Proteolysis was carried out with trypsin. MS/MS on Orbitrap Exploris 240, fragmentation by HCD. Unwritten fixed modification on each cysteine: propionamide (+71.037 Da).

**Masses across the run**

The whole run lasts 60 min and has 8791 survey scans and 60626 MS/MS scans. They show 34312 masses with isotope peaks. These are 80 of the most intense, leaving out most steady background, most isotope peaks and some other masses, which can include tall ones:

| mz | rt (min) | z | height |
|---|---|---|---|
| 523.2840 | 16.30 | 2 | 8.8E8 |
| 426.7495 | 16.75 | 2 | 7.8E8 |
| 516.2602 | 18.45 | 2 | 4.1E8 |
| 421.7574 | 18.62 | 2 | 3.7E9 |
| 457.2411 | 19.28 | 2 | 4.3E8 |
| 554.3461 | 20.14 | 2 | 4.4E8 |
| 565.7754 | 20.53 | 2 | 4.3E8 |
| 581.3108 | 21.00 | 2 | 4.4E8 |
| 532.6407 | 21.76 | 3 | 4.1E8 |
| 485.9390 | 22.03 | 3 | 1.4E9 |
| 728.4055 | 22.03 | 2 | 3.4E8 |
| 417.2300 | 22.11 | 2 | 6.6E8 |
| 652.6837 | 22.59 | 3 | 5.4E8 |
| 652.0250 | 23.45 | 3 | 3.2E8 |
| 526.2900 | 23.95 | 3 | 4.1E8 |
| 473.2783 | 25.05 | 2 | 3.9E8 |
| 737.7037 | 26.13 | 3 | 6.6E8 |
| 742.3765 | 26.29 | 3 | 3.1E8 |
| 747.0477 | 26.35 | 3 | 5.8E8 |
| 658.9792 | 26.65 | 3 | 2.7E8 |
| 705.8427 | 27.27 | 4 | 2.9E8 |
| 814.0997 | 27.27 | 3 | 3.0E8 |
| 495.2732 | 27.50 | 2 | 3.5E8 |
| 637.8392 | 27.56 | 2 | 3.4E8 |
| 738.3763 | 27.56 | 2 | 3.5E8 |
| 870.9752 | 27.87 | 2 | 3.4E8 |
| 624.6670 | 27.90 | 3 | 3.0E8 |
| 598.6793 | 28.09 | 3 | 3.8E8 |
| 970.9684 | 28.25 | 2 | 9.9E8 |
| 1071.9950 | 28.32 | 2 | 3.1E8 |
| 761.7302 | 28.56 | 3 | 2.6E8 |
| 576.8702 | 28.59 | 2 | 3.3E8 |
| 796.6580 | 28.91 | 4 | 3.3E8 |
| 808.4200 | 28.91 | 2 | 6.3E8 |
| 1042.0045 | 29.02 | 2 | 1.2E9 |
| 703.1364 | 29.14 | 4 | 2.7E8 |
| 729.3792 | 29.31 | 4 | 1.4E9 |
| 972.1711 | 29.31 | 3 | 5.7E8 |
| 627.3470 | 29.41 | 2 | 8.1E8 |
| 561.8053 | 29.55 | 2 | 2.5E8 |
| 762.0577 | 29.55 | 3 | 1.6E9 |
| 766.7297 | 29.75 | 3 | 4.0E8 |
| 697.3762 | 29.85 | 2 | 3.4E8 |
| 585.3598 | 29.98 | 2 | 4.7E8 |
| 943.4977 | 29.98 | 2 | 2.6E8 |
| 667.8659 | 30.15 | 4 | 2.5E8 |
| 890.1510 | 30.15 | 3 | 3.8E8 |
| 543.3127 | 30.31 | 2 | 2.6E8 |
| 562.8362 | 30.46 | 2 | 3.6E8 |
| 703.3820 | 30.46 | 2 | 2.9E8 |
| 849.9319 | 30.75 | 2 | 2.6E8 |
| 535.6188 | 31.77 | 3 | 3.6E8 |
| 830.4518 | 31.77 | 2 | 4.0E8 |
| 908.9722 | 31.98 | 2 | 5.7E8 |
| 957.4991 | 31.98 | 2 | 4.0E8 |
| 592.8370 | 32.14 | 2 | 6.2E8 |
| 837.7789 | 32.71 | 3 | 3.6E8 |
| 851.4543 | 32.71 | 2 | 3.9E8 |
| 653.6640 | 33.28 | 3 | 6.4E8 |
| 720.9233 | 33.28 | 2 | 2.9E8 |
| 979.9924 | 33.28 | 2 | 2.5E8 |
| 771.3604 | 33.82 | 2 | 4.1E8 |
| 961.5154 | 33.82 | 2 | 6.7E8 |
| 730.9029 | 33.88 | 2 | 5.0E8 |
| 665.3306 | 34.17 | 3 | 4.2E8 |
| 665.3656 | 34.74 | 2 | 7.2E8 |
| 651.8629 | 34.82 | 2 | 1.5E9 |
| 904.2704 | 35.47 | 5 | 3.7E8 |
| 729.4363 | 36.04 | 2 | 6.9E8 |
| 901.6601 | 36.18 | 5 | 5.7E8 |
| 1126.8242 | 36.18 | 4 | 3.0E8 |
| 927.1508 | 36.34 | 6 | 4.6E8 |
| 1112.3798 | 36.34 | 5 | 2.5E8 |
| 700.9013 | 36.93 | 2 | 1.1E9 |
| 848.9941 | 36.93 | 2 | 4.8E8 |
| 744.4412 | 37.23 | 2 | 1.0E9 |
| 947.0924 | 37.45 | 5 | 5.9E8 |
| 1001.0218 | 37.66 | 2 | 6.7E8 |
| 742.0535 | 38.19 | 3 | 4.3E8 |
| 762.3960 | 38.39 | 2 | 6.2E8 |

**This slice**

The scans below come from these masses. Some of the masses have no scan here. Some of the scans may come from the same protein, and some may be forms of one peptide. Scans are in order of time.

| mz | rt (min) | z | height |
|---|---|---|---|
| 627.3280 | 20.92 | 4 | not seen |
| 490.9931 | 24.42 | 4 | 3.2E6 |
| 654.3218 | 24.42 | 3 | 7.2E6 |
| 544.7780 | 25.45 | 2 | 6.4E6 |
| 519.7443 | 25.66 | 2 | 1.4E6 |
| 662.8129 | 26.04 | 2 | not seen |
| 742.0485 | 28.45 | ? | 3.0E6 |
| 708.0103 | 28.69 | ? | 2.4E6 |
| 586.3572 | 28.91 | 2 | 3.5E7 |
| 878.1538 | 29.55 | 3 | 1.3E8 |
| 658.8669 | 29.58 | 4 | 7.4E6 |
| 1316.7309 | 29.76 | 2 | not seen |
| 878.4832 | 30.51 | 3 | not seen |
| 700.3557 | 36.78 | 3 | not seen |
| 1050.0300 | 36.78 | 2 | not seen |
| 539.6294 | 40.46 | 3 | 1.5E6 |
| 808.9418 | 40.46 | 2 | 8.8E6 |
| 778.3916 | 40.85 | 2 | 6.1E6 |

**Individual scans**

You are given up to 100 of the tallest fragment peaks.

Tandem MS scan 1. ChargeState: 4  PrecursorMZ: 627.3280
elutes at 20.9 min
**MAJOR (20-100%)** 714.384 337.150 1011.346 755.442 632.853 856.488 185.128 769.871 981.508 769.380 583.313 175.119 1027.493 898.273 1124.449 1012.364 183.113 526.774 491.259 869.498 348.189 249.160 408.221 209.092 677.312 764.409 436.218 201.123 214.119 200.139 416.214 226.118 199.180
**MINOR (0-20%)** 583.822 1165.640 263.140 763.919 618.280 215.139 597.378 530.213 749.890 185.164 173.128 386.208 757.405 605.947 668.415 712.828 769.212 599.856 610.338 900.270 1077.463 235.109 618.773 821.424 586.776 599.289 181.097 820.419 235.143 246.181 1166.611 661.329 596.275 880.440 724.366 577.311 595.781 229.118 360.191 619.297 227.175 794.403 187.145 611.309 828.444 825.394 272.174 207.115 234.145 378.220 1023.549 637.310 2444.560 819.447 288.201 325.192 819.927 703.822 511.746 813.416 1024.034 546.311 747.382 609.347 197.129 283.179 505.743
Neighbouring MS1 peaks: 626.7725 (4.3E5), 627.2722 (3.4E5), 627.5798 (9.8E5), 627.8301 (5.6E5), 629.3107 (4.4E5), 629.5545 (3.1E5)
Ions assigned:
ion	m/z
y2	246.181
y5	597.378
y6	668.415
y7	755.442
y7(2+)	378.220
y8	856.488
y14(2+)	749.890
b2	185.128
b3	348.189
b14(2+)	769.380
b18(3+)	637.310
Candidates:
  LAYLTAHHTPTSEDLTSATHIVK | 90%

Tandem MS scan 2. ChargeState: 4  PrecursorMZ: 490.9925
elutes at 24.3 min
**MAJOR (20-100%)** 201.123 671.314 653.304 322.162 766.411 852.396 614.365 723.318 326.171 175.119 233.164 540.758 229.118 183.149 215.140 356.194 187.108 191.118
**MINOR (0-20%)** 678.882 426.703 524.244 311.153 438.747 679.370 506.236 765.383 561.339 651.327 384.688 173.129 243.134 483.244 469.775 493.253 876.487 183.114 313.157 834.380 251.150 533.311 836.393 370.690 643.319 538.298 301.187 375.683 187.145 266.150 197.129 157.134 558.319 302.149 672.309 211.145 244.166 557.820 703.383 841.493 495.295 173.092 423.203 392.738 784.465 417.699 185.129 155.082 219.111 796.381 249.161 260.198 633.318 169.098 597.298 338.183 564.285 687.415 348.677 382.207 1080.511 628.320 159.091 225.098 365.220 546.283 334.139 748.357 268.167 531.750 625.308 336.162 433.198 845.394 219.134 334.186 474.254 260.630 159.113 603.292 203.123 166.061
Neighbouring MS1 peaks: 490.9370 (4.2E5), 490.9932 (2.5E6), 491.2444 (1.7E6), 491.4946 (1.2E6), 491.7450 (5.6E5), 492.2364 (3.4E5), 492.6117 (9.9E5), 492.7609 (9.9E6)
Ions assigned:
ion	m/z
y2	219.134
y3	356.194
y4	493.253
y5	564.285
y6	651.327
y8	852.396
y8(2+)	426.703
y9(2+)	483.244
y10	1080.511
y10(2+)	540.758
y11(2+)	597.298
b4	423.203
b5	524.244
b6	671.314
b6(2+)	336.162
b7(2+)	384.688
y2-H2O	201.123
y3-H2O	338.183
y5-H2O	546.283
y6-H2O	633.318
y8-H2O	834.380
y8-H2O(2+)	417.699
y10-H2O(2+)	531.750
b5-H2O	506.236
b6-H2O	653.304
b7-H2O(2+)	375.683
a6	643.319
int. PLD	326.171
int. SAHH	433.198
Candidates:
  GDIHTFPLDLSNSAHHSL | 99%

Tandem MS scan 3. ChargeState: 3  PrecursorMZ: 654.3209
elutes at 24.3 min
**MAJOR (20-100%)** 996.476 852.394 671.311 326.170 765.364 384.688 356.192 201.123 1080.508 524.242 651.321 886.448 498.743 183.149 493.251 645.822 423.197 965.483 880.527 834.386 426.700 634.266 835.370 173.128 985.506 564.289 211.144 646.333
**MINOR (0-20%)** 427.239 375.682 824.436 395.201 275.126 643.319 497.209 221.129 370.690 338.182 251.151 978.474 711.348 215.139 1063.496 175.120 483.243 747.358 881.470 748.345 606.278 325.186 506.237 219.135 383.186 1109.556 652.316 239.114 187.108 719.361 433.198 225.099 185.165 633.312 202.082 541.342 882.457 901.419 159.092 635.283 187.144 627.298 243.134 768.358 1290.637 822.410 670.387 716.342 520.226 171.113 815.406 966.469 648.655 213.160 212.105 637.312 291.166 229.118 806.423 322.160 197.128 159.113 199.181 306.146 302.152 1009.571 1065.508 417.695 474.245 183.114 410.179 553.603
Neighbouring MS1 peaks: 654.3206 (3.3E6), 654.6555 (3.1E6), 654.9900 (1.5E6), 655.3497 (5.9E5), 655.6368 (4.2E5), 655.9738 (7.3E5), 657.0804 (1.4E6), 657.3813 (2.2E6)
The same neutral mass as scan 2, in a different charge state and at about the same time. Recurring here: that scan's y3, y4, y5, y6, y8, y8(2+), y9(2+) and y10.
Ions assigned:
ion	m/z
y2	219.135
y3	356.192
y4	493.251
y5	564.289
y6	651.321
y6(2+)	326.170
y7	765.364
y7(2+)	383.186
y8	852.394
y8(2+)	426.700
y9	965.483
y9(2+)	483.243
y10	1080.508
y12	1290.637
y12(2+)	645.822
y13(2+)	719.361
b4	423.197
b4(2+)	212.105
b5	524.242
b6	671.311
b7	768.358
b7(2+)	384.688
b9	996.476
b9(2+)	498.743
b10	1109.556
y2-H2O	201.123
y3-H2O	338.182
y6-H2O	633.312
y7-H2O	747.358
y7-NH3	748.345
y8-H2O	834.386
y8-NH3	835.370
y8-H2O(2+)	417.695
y9-H2O(2+)	474.245
y12-NH3(2+)	637.312
y16-NH3(2+)	886.448
b5-H2O	506.237
b7-H2O(2+)	375.682
b9-H2O	978.474
a4	395.201
a6	643.319
prec-NH3(3+)	648.655
int. PL-CO	183.149
int. SN	202.082
int. PL	211.144
int. HS	225.099
int. DI	229.118
int. HT	239.114
int. IH	251.151
int. HH	275.126
int. NSAH	410.179
Candidates:
  GDIHTFPLDLSNSAHHSL | 99%

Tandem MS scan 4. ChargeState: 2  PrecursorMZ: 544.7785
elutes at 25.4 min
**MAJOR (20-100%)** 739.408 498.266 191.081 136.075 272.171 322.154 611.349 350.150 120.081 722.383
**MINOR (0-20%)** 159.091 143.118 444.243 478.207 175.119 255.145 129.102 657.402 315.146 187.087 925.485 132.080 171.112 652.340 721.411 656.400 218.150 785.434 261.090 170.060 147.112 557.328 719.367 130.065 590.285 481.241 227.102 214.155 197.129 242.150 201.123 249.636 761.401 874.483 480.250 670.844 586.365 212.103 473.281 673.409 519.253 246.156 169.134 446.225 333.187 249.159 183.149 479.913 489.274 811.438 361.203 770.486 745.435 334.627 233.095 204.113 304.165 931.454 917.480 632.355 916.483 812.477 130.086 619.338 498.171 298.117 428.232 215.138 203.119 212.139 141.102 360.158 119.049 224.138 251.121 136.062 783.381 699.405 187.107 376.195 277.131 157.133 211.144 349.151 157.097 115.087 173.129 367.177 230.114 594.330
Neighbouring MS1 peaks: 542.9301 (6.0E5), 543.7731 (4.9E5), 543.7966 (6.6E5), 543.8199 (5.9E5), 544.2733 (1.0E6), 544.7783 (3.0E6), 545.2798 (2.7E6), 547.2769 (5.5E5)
Ions assigned:
ion	m/z
y1	175.119
y2	272.171
y4	498.266
y4(2+)	249.636
y5	611.349
y6	739.408
y7	925.485
b2	350.150
b3	478.207
y2-NH3	255.145
y4-H2O	480.250
y4-NH3	481.241
y6-NH3	722.383
y6-H2O(2+)	361.203
a2	322.154
int. LP-CO	183.149
int. LP	211.144
int. QL-CO	214.155
int. PE	227.102
int. QL	242.150
int. WQ	315.146
int. WQL	428.232
Imm-Y	136.075
Imm-W	159.091
Candidates:
  YWQLPEPR | 99%

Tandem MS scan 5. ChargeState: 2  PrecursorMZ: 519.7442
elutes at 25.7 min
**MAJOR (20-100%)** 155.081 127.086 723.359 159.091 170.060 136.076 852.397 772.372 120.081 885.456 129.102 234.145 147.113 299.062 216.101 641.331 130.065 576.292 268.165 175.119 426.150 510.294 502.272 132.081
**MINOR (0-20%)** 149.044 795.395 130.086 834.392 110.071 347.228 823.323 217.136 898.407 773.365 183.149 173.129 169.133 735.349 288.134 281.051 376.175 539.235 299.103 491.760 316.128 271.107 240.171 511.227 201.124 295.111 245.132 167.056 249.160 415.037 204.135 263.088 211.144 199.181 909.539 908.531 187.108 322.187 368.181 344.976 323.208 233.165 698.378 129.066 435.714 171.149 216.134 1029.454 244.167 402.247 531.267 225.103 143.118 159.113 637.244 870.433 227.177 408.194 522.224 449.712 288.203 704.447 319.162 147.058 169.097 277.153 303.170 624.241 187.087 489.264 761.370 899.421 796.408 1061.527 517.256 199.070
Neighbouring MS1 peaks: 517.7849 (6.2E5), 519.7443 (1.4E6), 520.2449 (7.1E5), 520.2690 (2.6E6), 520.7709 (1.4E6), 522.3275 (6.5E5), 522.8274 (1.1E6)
Ions assigned:
ion	m/z
y1	175.119
y2	288.203
y3	402.247
y4	576.292
y5	723.359
y6	852.397
b2	316.128
b4	637.244
y6-H2O	834.392
a2	288.134
prec-NH3(2+)	511.227
Imm-F	120.081
Imm-W	159.091
Candidates:
  WEFCNLR | 99%
Further peaks fit a co-eluting peptide: GPLMMYISK/2 at m/z 520.27, with y1 147.113, b2 155.081, y2 234.145, b3 268.165, y3 347.228, y4 510.294, y5 641.331, y6 772.372, y7 885.456

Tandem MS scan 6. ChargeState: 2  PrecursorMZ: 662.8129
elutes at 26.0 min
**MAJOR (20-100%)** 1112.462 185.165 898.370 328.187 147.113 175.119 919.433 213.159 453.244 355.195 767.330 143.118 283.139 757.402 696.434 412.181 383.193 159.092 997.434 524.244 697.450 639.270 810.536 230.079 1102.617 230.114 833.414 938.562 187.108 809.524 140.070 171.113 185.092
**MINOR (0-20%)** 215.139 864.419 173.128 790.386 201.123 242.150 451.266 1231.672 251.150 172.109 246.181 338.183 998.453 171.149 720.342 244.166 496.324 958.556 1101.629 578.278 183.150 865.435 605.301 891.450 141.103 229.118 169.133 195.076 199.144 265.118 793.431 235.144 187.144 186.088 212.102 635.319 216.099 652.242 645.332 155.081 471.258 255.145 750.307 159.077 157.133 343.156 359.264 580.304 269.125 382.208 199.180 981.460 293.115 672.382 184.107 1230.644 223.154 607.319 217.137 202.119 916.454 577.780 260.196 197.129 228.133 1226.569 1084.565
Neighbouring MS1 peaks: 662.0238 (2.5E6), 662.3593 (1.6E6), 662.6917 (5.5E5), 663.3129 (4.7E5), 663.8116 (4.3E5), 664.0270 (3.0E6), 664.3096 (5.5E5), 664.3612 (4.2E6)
Ions assigned:
ion	m/z
y1	175.119
y4	524.244
y5	639.270
y6	767.330
y7	898.370
y8	997.434
y9	1112.462
b2	213.159
b3	328.187
y6-NH3	750.307
a2	185.165
Candidates:
  VLDVMQDSFDR | 99%

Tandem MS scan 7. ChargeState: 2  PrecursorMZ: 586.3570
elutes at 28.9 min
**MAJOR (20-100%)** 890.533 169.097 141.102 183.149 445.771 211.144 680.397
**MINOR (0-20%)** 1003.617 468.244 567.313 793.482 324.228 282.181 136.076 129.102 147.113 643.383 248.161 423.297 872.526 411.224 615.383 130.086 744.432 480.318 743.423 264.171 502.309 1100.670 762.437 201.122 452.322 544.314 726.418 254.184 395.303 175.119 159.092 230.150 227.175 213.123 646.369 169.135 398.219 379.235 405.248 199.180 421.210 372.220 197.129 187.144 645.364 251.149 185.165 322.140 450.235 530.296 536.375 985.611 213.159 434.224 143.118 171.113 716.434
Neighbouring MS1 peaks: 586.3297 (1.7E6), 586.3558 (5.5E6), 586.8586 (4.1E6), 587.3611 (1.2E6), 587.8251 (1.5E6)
Ions assigned:
ion	m/z
y1	147.113
y2	248.161
y3	411.224
y4	468.244
y5	567.313
y6	680.397
y7	793.482
y8	890.533
y8(2+)	445.771
y9	1003.617
y9(2+)	502.309
y10	1100.670
b2	169.097
b3	282.181
b4	379.235
y1-H2O	129.102
y1-NH3	130.086
y2-H2O	230.150
y4-H2O	450.235
y8-H2O	872.526
y9-H2O	985.611
b3-H2O	264.171
a2	141.102
a3	254.184
int. PL-CO	183.149
int. LV-CO	185.165
int. LL-CO	199.180
int. PL	211.144
int. LV	213.159
int. LL	227.175
int. GYT	322.140
int. LPL	324.228
int. VGYT	421.210
int. PLLV	423.297
int. PLLVG	480.318
int. PLLVGY	643.383
Imm-Y	136.076
Candidates:
  APLPLLVGYTK | 99%

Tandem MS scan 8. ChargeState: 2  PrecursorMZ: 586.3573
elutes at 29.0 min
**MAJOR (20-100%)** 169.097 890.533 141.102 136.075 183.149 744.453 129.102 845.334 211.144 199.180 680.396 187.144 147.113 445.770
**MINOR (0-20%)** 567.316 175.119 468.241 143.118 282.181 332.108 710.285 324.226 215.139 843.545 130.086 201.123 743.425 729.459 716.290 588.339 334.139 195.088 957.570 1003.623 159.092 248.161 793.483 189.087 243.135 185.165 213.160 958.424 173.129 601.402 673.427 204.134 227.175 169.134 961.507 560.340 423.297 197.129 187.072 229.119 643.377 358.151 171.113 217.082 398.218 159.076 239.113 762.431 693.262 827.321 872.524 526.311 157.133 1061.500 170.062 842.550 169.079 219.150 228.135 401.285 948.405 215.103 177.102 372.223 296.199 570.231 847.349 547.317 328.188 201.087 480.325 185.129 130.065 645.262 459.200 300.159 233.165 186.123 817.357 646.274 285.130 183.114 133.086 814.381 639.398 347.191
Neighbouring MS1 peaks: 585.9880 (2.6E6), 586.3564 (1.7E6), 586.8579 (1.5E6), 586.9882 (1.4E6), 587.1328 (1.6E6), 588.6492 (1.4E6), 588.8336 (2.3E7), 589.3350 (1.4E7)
Same precursor as scan 7 and at about the same time. Recurring here: scan 7's y2, y4, y5, y6, y7, y8, y8(2+) and y9.
Ions assigned:
ion	m/z
y1	147.113
y2	248.161
y4	468.241
y5	567.316
y6	680.396
y7	793.483
y8	890.533
y8(2+)	445.770
y9	1003.623
b2	169.097
b3	282.181
y1-H2O	129.102
y1-NH3	130.086
y8-H2O	872.524
a2	141.102
int. LPL	324.226
int. PLLV	423.297
int. PLLVGY	643.377
Imm-Y	136.075
Candidates:
  APLPLLVGYTK | 99%

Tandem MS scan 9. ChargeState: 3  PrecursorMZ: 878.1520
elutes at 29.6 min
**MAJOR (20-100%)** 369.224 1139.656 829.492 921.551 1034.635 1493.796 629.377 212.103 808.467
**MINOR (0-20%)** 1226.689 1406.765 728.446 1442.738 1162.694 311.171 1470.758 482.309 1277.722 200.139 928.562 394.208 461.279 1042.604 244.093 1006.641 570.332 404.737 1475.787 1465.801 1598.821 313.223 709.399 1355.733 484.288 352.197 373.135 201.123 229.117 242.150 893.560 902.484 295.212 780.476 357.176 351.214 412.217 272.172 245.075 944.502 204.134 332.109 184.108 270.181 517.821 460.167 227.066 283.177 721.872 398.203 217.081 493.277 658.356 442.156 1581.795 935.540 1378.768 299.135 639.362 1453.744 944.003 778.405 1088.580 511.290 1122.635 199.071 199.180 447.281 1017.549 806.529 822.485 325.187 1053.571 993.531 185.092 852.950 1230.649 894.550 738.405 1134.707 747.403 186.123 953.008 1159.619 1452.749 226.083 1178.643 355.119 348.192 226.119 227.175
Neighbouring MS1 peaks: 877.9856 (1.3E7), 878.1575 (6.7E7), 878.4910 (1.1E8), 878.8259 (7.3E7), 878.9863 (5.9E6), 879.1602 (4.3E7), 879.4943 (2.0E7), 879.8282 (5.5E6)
Ions assigned:
ion	m/z
y2	272.172
y3	369.224
y4	482.309
y5	629.377
y6	728.446
y7	829.492
y8	928.562
y9	1042.604
y10	1139.656
y10(2+)	570.332
y11	1226.689
y12	1355.733
y13	1470.758
y14	1598.821
b2	229.117
b4	484.288
b6	709.399
b7	808.467
b7(2+)	404.737
b8	921.551
b8(2+)	461.279
b9	1034.635
b9(2+)	517.821
b10	1162.694
b11	1277.722
b11(2+)	639.362
b12	1406.765
b13	1493.796
b13(2+)	747.403
b15(2+)	852.950
b16(2+)	902.484
b17(2+)	953.008
y3-H2O	351.214
y3-NH3	352.197
y10-NH3	1122.635
y13-H2O	1452.749
y13-NH3	1453.744
y14-NH3	1581.795
y18-H2O(2+)	1017.549
b13-H2O	1475.787
b17-H2O(2+)	944.003
b17-NH3(2+)	944.502
b18-H2O(2+)	993.531
a2	201.123
a7	780.476
a8	893.560
a9	1006.641
a12	1378.768
a13	1465.801
int. PN-CO	184.108
int. SP	185.092
int. ES-H2O	199.071
int. LI-CO	199.180
int. PN	212.103
int. ES	217.081
int. PQ	226.119
int. DE-H2O	227.066
int. LI	227.175
int. IQ	242.150
int. QD	244.093
int. DE	245.075
int. SPN	299.135
int. PNV	311.171
int. PQV	325.187
int. DES	332.109
int. TVF	348.192
int. IQD	357.176
int. QDE	373.135
int. SPNV	398.203
int. PNVT	412.217
int. QDES	460.167
int. PNVTV	511.290
int. PNVTVF	658.356
Candidates:
  VEVRPQVLIQDESPNVTVFIPPR | 99%

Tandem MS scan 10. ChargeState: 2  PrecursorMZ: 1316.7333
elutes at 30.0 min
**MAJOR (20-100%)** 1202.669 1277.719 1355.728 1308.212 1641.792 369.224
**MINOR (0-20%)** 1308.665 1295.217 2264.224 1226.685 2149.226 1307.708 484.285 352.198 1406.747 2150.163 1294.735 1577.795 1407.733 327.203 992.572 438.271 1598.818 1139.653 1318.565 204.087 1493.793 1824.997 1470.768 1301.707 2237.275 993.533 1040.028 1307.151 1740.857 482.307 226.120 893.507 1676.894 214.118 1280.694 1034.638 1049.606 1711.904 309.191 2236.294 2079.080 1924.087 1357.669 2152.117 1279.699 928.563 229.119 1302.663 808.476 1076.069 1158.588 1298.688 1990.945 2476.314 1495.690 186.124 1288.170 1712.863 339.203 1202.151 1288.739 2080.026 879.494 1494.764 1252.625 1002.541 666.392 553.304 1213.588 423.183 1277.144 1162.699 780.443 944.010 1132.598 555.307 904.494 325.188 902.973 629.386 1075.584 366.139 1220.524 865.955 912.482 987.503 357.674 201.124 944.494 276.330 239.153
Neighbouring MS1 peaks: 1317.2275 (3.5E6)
Same neutral mass as scan 9, in a different charge state and at about the same time. Recurring here: that scan's y4, y5, y8, y10, y11, y12, y13 and y14.
Ions assigned:
ion	m/z
y3	369.224
y4	482.307
y5	629.386
y8	928.563
y10	1139.653
y11	1226.685
y12	1355.728
y13	1470.768
y14	1598.818
y15	1711.904
y16	1824.997
y21(2+)	1202.669
b2	229.119
b4	484.285
b7	808.476
b9	1034.638
b10	1162.699
b11	1277.719
b12	1406.747
b13	1493.793
b18(2+)	1002.541
b19(2+)	1076.069
b20	2264.224
b20(2+)	1132.598
y3-NH3	352.198
y16-NH3(2+)	904.494
b17-H2O(2+)	944.010
b17-NH3(2+)	944.494
b18-H2O(2+)	993.533
a2	201.124
prec-H2O(2+)	1307.708
prec-NH3(2+)	1308.212
int. NV-CO	186.124
int. NV	214.118
int. PQ	226.120
int. PQV	325.188
int. PQVL	438.271
Candidates:
  VEVRPQVLIQDESPNVTVFIPPR | 90%

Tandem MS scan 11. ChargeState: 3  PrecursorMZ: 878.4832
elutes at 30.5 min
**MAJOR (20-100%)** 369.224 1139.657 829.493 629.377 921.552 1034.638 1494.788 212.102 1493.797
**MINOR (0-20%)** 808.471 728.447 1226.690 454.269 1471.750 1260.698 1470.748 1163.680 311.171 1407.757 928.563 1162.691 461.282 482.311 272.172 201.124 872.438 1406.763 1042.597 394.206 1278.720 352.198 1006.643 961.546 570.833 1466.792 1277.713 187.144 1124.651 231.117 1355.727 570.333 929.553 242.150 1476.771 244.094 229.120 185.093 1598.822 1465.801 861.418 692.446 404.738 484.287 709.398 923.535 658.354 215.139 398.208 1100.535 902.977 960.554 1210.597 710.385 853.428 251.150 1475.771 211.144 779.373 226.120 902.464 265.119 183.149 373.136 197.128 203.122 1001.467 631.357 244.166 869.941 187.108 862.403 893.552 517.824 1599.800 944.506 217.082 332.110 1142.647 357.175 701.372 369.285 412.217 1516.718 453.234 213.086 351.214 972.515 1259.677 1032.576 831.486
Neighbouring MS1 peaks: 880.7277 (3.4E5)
Ions assigned:
ion	m/z
y2	272.172
y3	369.224
y4	482.311
y5	629.377
y6	728.447
y7	829.493
y8	928.563
y9	1042.597
y10	1139.657
y10(2+)	570.333
y11	1226.690
y12	1355.727
y13	1470.748
y14	1598.822
b2	229.120
b4	484.287
b6	709.398
b7	808.471
b7(2+)	404.738
b8	921.552
b8(2+)	461.282
b9	1034.638
b9(2+)	517.824
b10	1162.691
b11	1277.713
b12	1406.763
b13	1493.797
y3-H2O	351.214
y3-NH3	352.198
b11-NH3	1260.698
b13-H2O	1475.771
b13-NH3	1476.771
b17-NH3(2+)	944.506
a2	201.124
a8	893.552
a9	1006.643
a13	1465.801
int. IP-CO	183.149
int. SP	185.093
int. IP	211.144
int. PN	212.102
int. ES	217.082
int. PQ	226.120
int. IQ	242.150
int. QD	244.094
int. PNV	311.171
int. DES	332.110
int. IQD	357.175
int. QDE	373.136
int. PNVT	412.217
int. PNVTVF	658.354
y10(2+) 13C	570.833
b11 13C	1278.720
b12 13C	1407.757
y13 13C	1471.750
b13 13C	1494.788
Candidates:
  VEVRPQVLIQDESPNVTVFIPPR with an M+1 precursor | 60%
  VEVRPQVLIQ(+0.98)DESPNVTVFIPPR | 25%

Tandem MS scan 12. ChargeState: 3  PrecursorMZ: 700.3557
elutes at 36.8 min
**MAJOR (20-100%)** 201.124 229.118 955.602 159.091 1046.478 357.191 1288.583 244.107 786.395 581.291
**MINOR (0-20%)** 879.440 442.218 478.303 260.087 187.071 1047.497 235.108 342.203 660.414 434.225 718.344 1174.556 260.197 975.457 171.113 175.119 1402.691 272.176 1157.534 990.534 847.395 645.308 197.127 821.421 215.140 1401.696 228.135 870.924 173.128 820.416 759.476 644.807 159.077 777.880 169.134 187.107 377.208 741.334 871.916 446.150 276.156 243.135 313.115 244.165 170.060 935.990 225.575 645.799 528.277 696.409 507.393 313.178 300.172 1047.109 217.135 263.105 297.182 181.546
Ions assigned:
ion	m/z
y2	276.156
y3	377.208
y4	434.225
y5	581.291
y6	718.344
y7	847.395
y8	975.457
y9	1046.478
y10	1174.556
y11	1288.583
y11(2+)	644.807
y12	1401.696
y14(2+)	786.395
y15(2+)	879.440
y16(2+)	935.990
b2	229.118
b3	342.203
b4	528.277
y10-NH3	1157.534
y14-NH3(2+)	777.880
y15-NH3(2+)	870.924
a2	201.124
int. GT	159.077
int. GL	171.113
int. LN	228.135
int. WG	244.107
int. IW-CO	272.176
int. IW	300.172
int. IWG	357.191
Imm-W	159.091
y11(2+) 13C	645.308
y12 13C	1402.691
Candidates:
  DLIWGLLNQAQEHFGTEK | 99%

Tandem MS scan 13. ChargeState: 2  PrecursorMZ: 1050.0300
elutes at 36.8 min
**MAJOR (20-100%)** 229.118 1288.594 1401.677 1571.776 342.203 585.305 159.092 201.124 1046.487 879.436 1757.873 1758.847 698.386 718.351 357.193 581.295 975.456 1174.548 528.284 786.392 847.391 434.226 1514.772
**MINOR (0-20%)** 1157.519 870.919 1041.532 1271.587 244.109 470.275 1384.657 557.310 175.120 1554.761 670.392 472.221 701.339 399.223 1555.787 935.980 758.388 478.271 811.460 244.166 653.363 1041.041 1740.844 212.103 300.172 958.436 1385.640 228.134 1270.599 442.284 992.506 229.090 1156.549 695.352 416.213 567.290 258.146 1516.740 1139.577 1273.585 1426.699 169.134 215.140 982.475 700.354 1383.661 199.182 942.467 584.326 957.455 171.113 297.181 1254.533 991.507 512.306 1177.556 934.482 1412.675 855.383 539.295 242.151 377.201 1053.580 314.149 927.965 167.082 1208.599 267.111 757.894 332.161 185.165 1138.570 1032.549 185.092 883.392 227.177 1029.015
Same neutral mass as scan 12, at another charge and at about the same time. The peaks in common include that scan's y8, y9, y10, y11, y12, y14(2+), y15(2+) and y16(2+).
Ions assigned:
ion	m/z
y3	377.201
y4	434.226
y5	581.295
y6	718.351
y7	847.391
y8	975.456
y9	1046.487
y10	1174.548
y11	1288.594
y12	1401.677
y12(2+)	701.339
y13	1514.772
y13(2+)	757.894
y14	1571.776
y14(2+)	786.392
y15	1757.873
y15(2+)	879.436
y16(2+)	935.980
y17(2+)	992.506
b2	229.118
b3	342.203
b4	528.284
b5	585.305
b6	698.386
b7	811.460
b9	1053.580
y2-H2O	258.146
y4-H2O	416.213
y6-H2O	700.354
y8-H2O	957.455
y8-NH3	958.436
y10-H2O	1156.549
y10-NH3	1157.519
y11-H2O	1270.599
y11-NH3	1271.587
y12-H2O	1383.661
y12-NH3	1384.657
y14-NH3	1554.761
y15-NH3	1740.844
y15-NH3(2+)	870.919
b5-H2O	567.290
a2	201.124
a5	557.310
a6	670.392
prec-H2O(2+)	1041.041
prec-NH3(2+)	1041.532
int. GL	171.113
int. LI-CO	199.182
int. LI	227.177
int. LN	228.134
int. WG	244.109
int. EH	267.111
int. IW	300.172
int. NQA	314.149
int. IWG	357.193
int. LIWG	470.275
Imm-W	159.092
Candidates:
  DLIWGLLNQAQEHFGTEK | 99%

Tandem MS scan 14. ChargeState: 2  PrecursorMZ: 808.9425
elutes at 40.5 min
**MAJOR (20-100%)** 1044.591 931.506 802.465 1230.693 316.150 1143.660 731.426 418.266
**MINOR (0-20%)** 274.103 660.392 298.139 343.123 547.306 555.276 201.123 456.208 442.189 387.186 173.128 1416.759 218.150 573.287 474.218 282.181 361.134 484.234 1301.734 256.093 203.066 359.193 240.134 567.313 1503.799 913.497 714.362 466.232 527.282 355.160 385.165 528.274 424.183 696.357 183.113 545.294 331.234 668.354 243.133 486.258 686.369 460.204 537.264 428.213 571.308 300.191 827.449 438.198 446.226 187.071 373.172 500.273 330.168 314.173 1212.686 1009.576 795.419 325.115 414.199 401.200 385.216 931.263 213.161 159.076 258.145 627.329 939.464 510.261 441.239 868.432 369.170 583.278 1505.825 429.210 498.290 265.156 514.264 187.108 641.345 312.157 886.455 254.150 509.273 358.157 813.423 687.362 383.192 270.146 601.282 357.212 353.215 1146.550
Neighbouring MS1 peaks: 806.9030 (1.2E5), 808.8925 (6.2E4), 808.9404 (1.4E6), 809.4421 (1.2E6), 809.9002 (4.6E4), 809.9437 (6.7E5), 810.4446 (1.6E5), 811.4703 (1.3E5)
Ions assigned:
ion	m/z
y2	218.150
y3	331.234
y4	418.266
y5	547.306
y6	660.392
y7	731.426
y8	802.465
y9	931.506
y10	1044.591
y11	1143.660
y12	1230.693
y13	1301.734
y14	1416.759
y15	1503.799
b2	201.123
b3	316.150
b4	387.186
b5	474.218
b6	573.287
b7	686.369
b9	886.455
y9-H2O	913.497
y12-H2O	1212.686
b2-H2O	183.113
b3-H2O	298.139
b5-H2O	456.208
b6-H2O	555.276
b7-H2O	668.354
b9-H2O	868.432
a2	173.128
a4	359.193
a5	446.226
a6	545.294
int. AS	159.076
int. DA	187.071
int. SV	187.108
int. SD	203.066
int. VL	213.161
int. ASV-H2O	240.134
int. LE	243.133
int. SDA-H2O	256.093
int. ASV	258.145
int. SDA	274.103
int. SVL-H2O	282.181
int. SVL	300.191
int. LES-H2O	312.157
int. LEA	314.173
int. LES	330.168
int. SDAS	361.134
int. DASV	373.172
int. ALES	401.200
Candidates:
  LSDASVLEAALESLAK | 99%

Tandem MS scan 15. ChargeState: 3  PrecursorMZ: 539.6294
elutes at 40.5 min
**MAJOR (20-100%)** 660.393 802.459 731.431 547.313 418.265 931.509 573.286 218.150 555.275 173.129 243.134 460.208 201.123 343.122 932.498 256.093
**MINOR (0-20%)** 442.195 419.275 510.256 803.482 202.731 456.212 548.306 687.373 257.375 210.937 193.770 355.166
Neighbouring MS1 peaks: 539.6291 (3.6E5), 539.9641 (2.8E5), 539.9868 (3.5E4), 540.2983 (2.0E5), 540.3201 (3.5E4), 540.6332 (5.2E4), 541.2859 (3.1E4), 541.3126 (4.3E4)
Same neutral mass as scan 14, in a different charge state and at about the same time. Recurring here: that scan's b6, y2, y4, y5, y6, y7, y8 and y9.
Ions assigned:
ion	m/z
y2	218.150
y4	418.265
y5	547.313
y6	660.393
y7	731.431
y8	802.459
y9	931.509
b2	201.123
b6	573.286
b5-H2O	456.212
b6-H2O	555.275
a2	173.129
int. LE	243.134
Candidates:
  LSDASVLEAALESLAK | 99%

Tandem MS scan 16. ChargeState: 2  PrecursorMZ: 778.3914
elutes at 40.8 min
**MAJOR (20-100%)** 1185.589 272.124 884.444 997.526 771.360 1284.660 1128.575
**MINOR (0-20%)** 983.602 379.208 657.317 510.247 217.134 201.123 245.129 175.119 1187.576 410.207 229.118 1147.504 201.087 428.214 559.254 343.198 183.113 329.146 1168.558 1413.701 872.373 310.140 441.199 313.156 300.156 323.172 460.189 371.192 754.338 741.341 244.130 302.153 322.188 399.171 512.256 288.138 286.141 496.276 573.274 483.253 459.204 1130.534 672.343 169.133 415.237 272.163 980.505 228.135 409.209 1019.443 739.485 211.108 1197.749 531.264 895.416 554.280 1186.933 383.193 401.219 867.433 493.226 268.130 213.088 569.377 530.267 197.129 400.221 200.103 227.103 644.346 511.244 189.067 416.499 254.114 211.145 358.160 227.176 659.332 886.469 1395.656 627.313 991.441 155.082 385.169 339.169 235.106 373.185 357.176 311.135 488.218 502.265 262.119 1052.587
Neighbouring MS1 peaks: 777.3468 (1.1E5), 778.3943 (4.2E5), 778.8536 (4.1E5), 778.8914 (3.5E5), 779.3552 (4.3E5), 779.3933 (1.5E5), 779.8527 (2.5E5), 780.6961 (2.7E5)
Ions assigned:
ion	m/z
y1	175.119
y2	322.188
y3	379.208
y4	510.247
y5	657.317
y6	771.360
y7	884.444
y8	997.526
y9	1128.575
y10	1185.589
y11	1284.660
y12	1413.701
b3	272.124
b4	371.192
b5	428.214
b6	559.254
b7	672.343
y4-NH3	493.226
y6-NH3	754.338
y8-NH3	980.505
y10-NH3	1168.558
b3-H2O	254.114
b5-H2O	410.207
a3	244.130
a4	343.198
a5	400.221
a7	644.346
int. GM	189.067
int. AE	201.087
int. EV-CO	201.123
int. EV-H2O	211.108
int. LL	227.176
int. LN	228.135
int. EV	229.118
int. ML	245.129
int. NF	262.119
int. EVG-H2O	268.130
int. EVG	286.141
int. VGM	288.138
int. AEV	300.156
int. GML	302.153
int. AEVG	357.176
int. VGML	401.219
int. GMLL	415.237
Candidates:
  AAEVGMLLNFMGFR | 99%

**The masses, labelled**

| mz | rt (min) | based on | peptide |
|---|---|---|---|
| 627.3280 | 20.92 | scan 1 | LAYLTAHHTPTSEDLTSATHIVK |
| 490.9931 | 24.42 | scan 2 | GDIHTFPLDLSNSAHHSL |
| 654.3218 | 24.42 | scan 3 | GDIHTFPLDLSNSAHHSL |
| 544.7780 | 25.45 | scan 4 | YWQLPEPR |
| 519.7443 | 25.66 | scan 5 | WEFCNLR |
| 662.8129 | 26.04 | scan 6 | VLDVMQDSFDR |
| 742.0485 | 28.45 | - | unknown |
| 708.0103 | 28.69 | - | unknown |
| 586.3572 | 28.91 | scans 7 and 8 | APLPLLVGYTK |
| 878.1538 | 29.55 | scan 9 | VEVRPQVLIQDESPNVTVFIPPR |
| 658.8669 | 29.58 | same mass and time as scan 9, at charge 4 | VEVRPQVLIQDESPNVTVFIPPR |
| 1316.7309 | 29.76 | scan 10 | VEVRPQVLIQDESPNVTVFIPPR |
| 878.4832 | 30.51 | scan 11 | VEVRPQVLIQDESPNVTVFIPPR with an M+1 precursor (uncertain) |
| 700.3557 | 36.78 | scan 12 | DLIWGLLNQAQEHFGTEK |
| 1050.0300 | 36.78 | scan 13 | DLIWGLLNQAQEHFGTEK |
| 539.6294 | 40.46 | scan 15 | LSDASVLEAALESLAK |
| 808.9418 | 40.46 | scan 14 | LSDASVLEAALESLAK |
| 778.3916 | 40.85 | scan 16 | AAEVGMLLNFMGFR |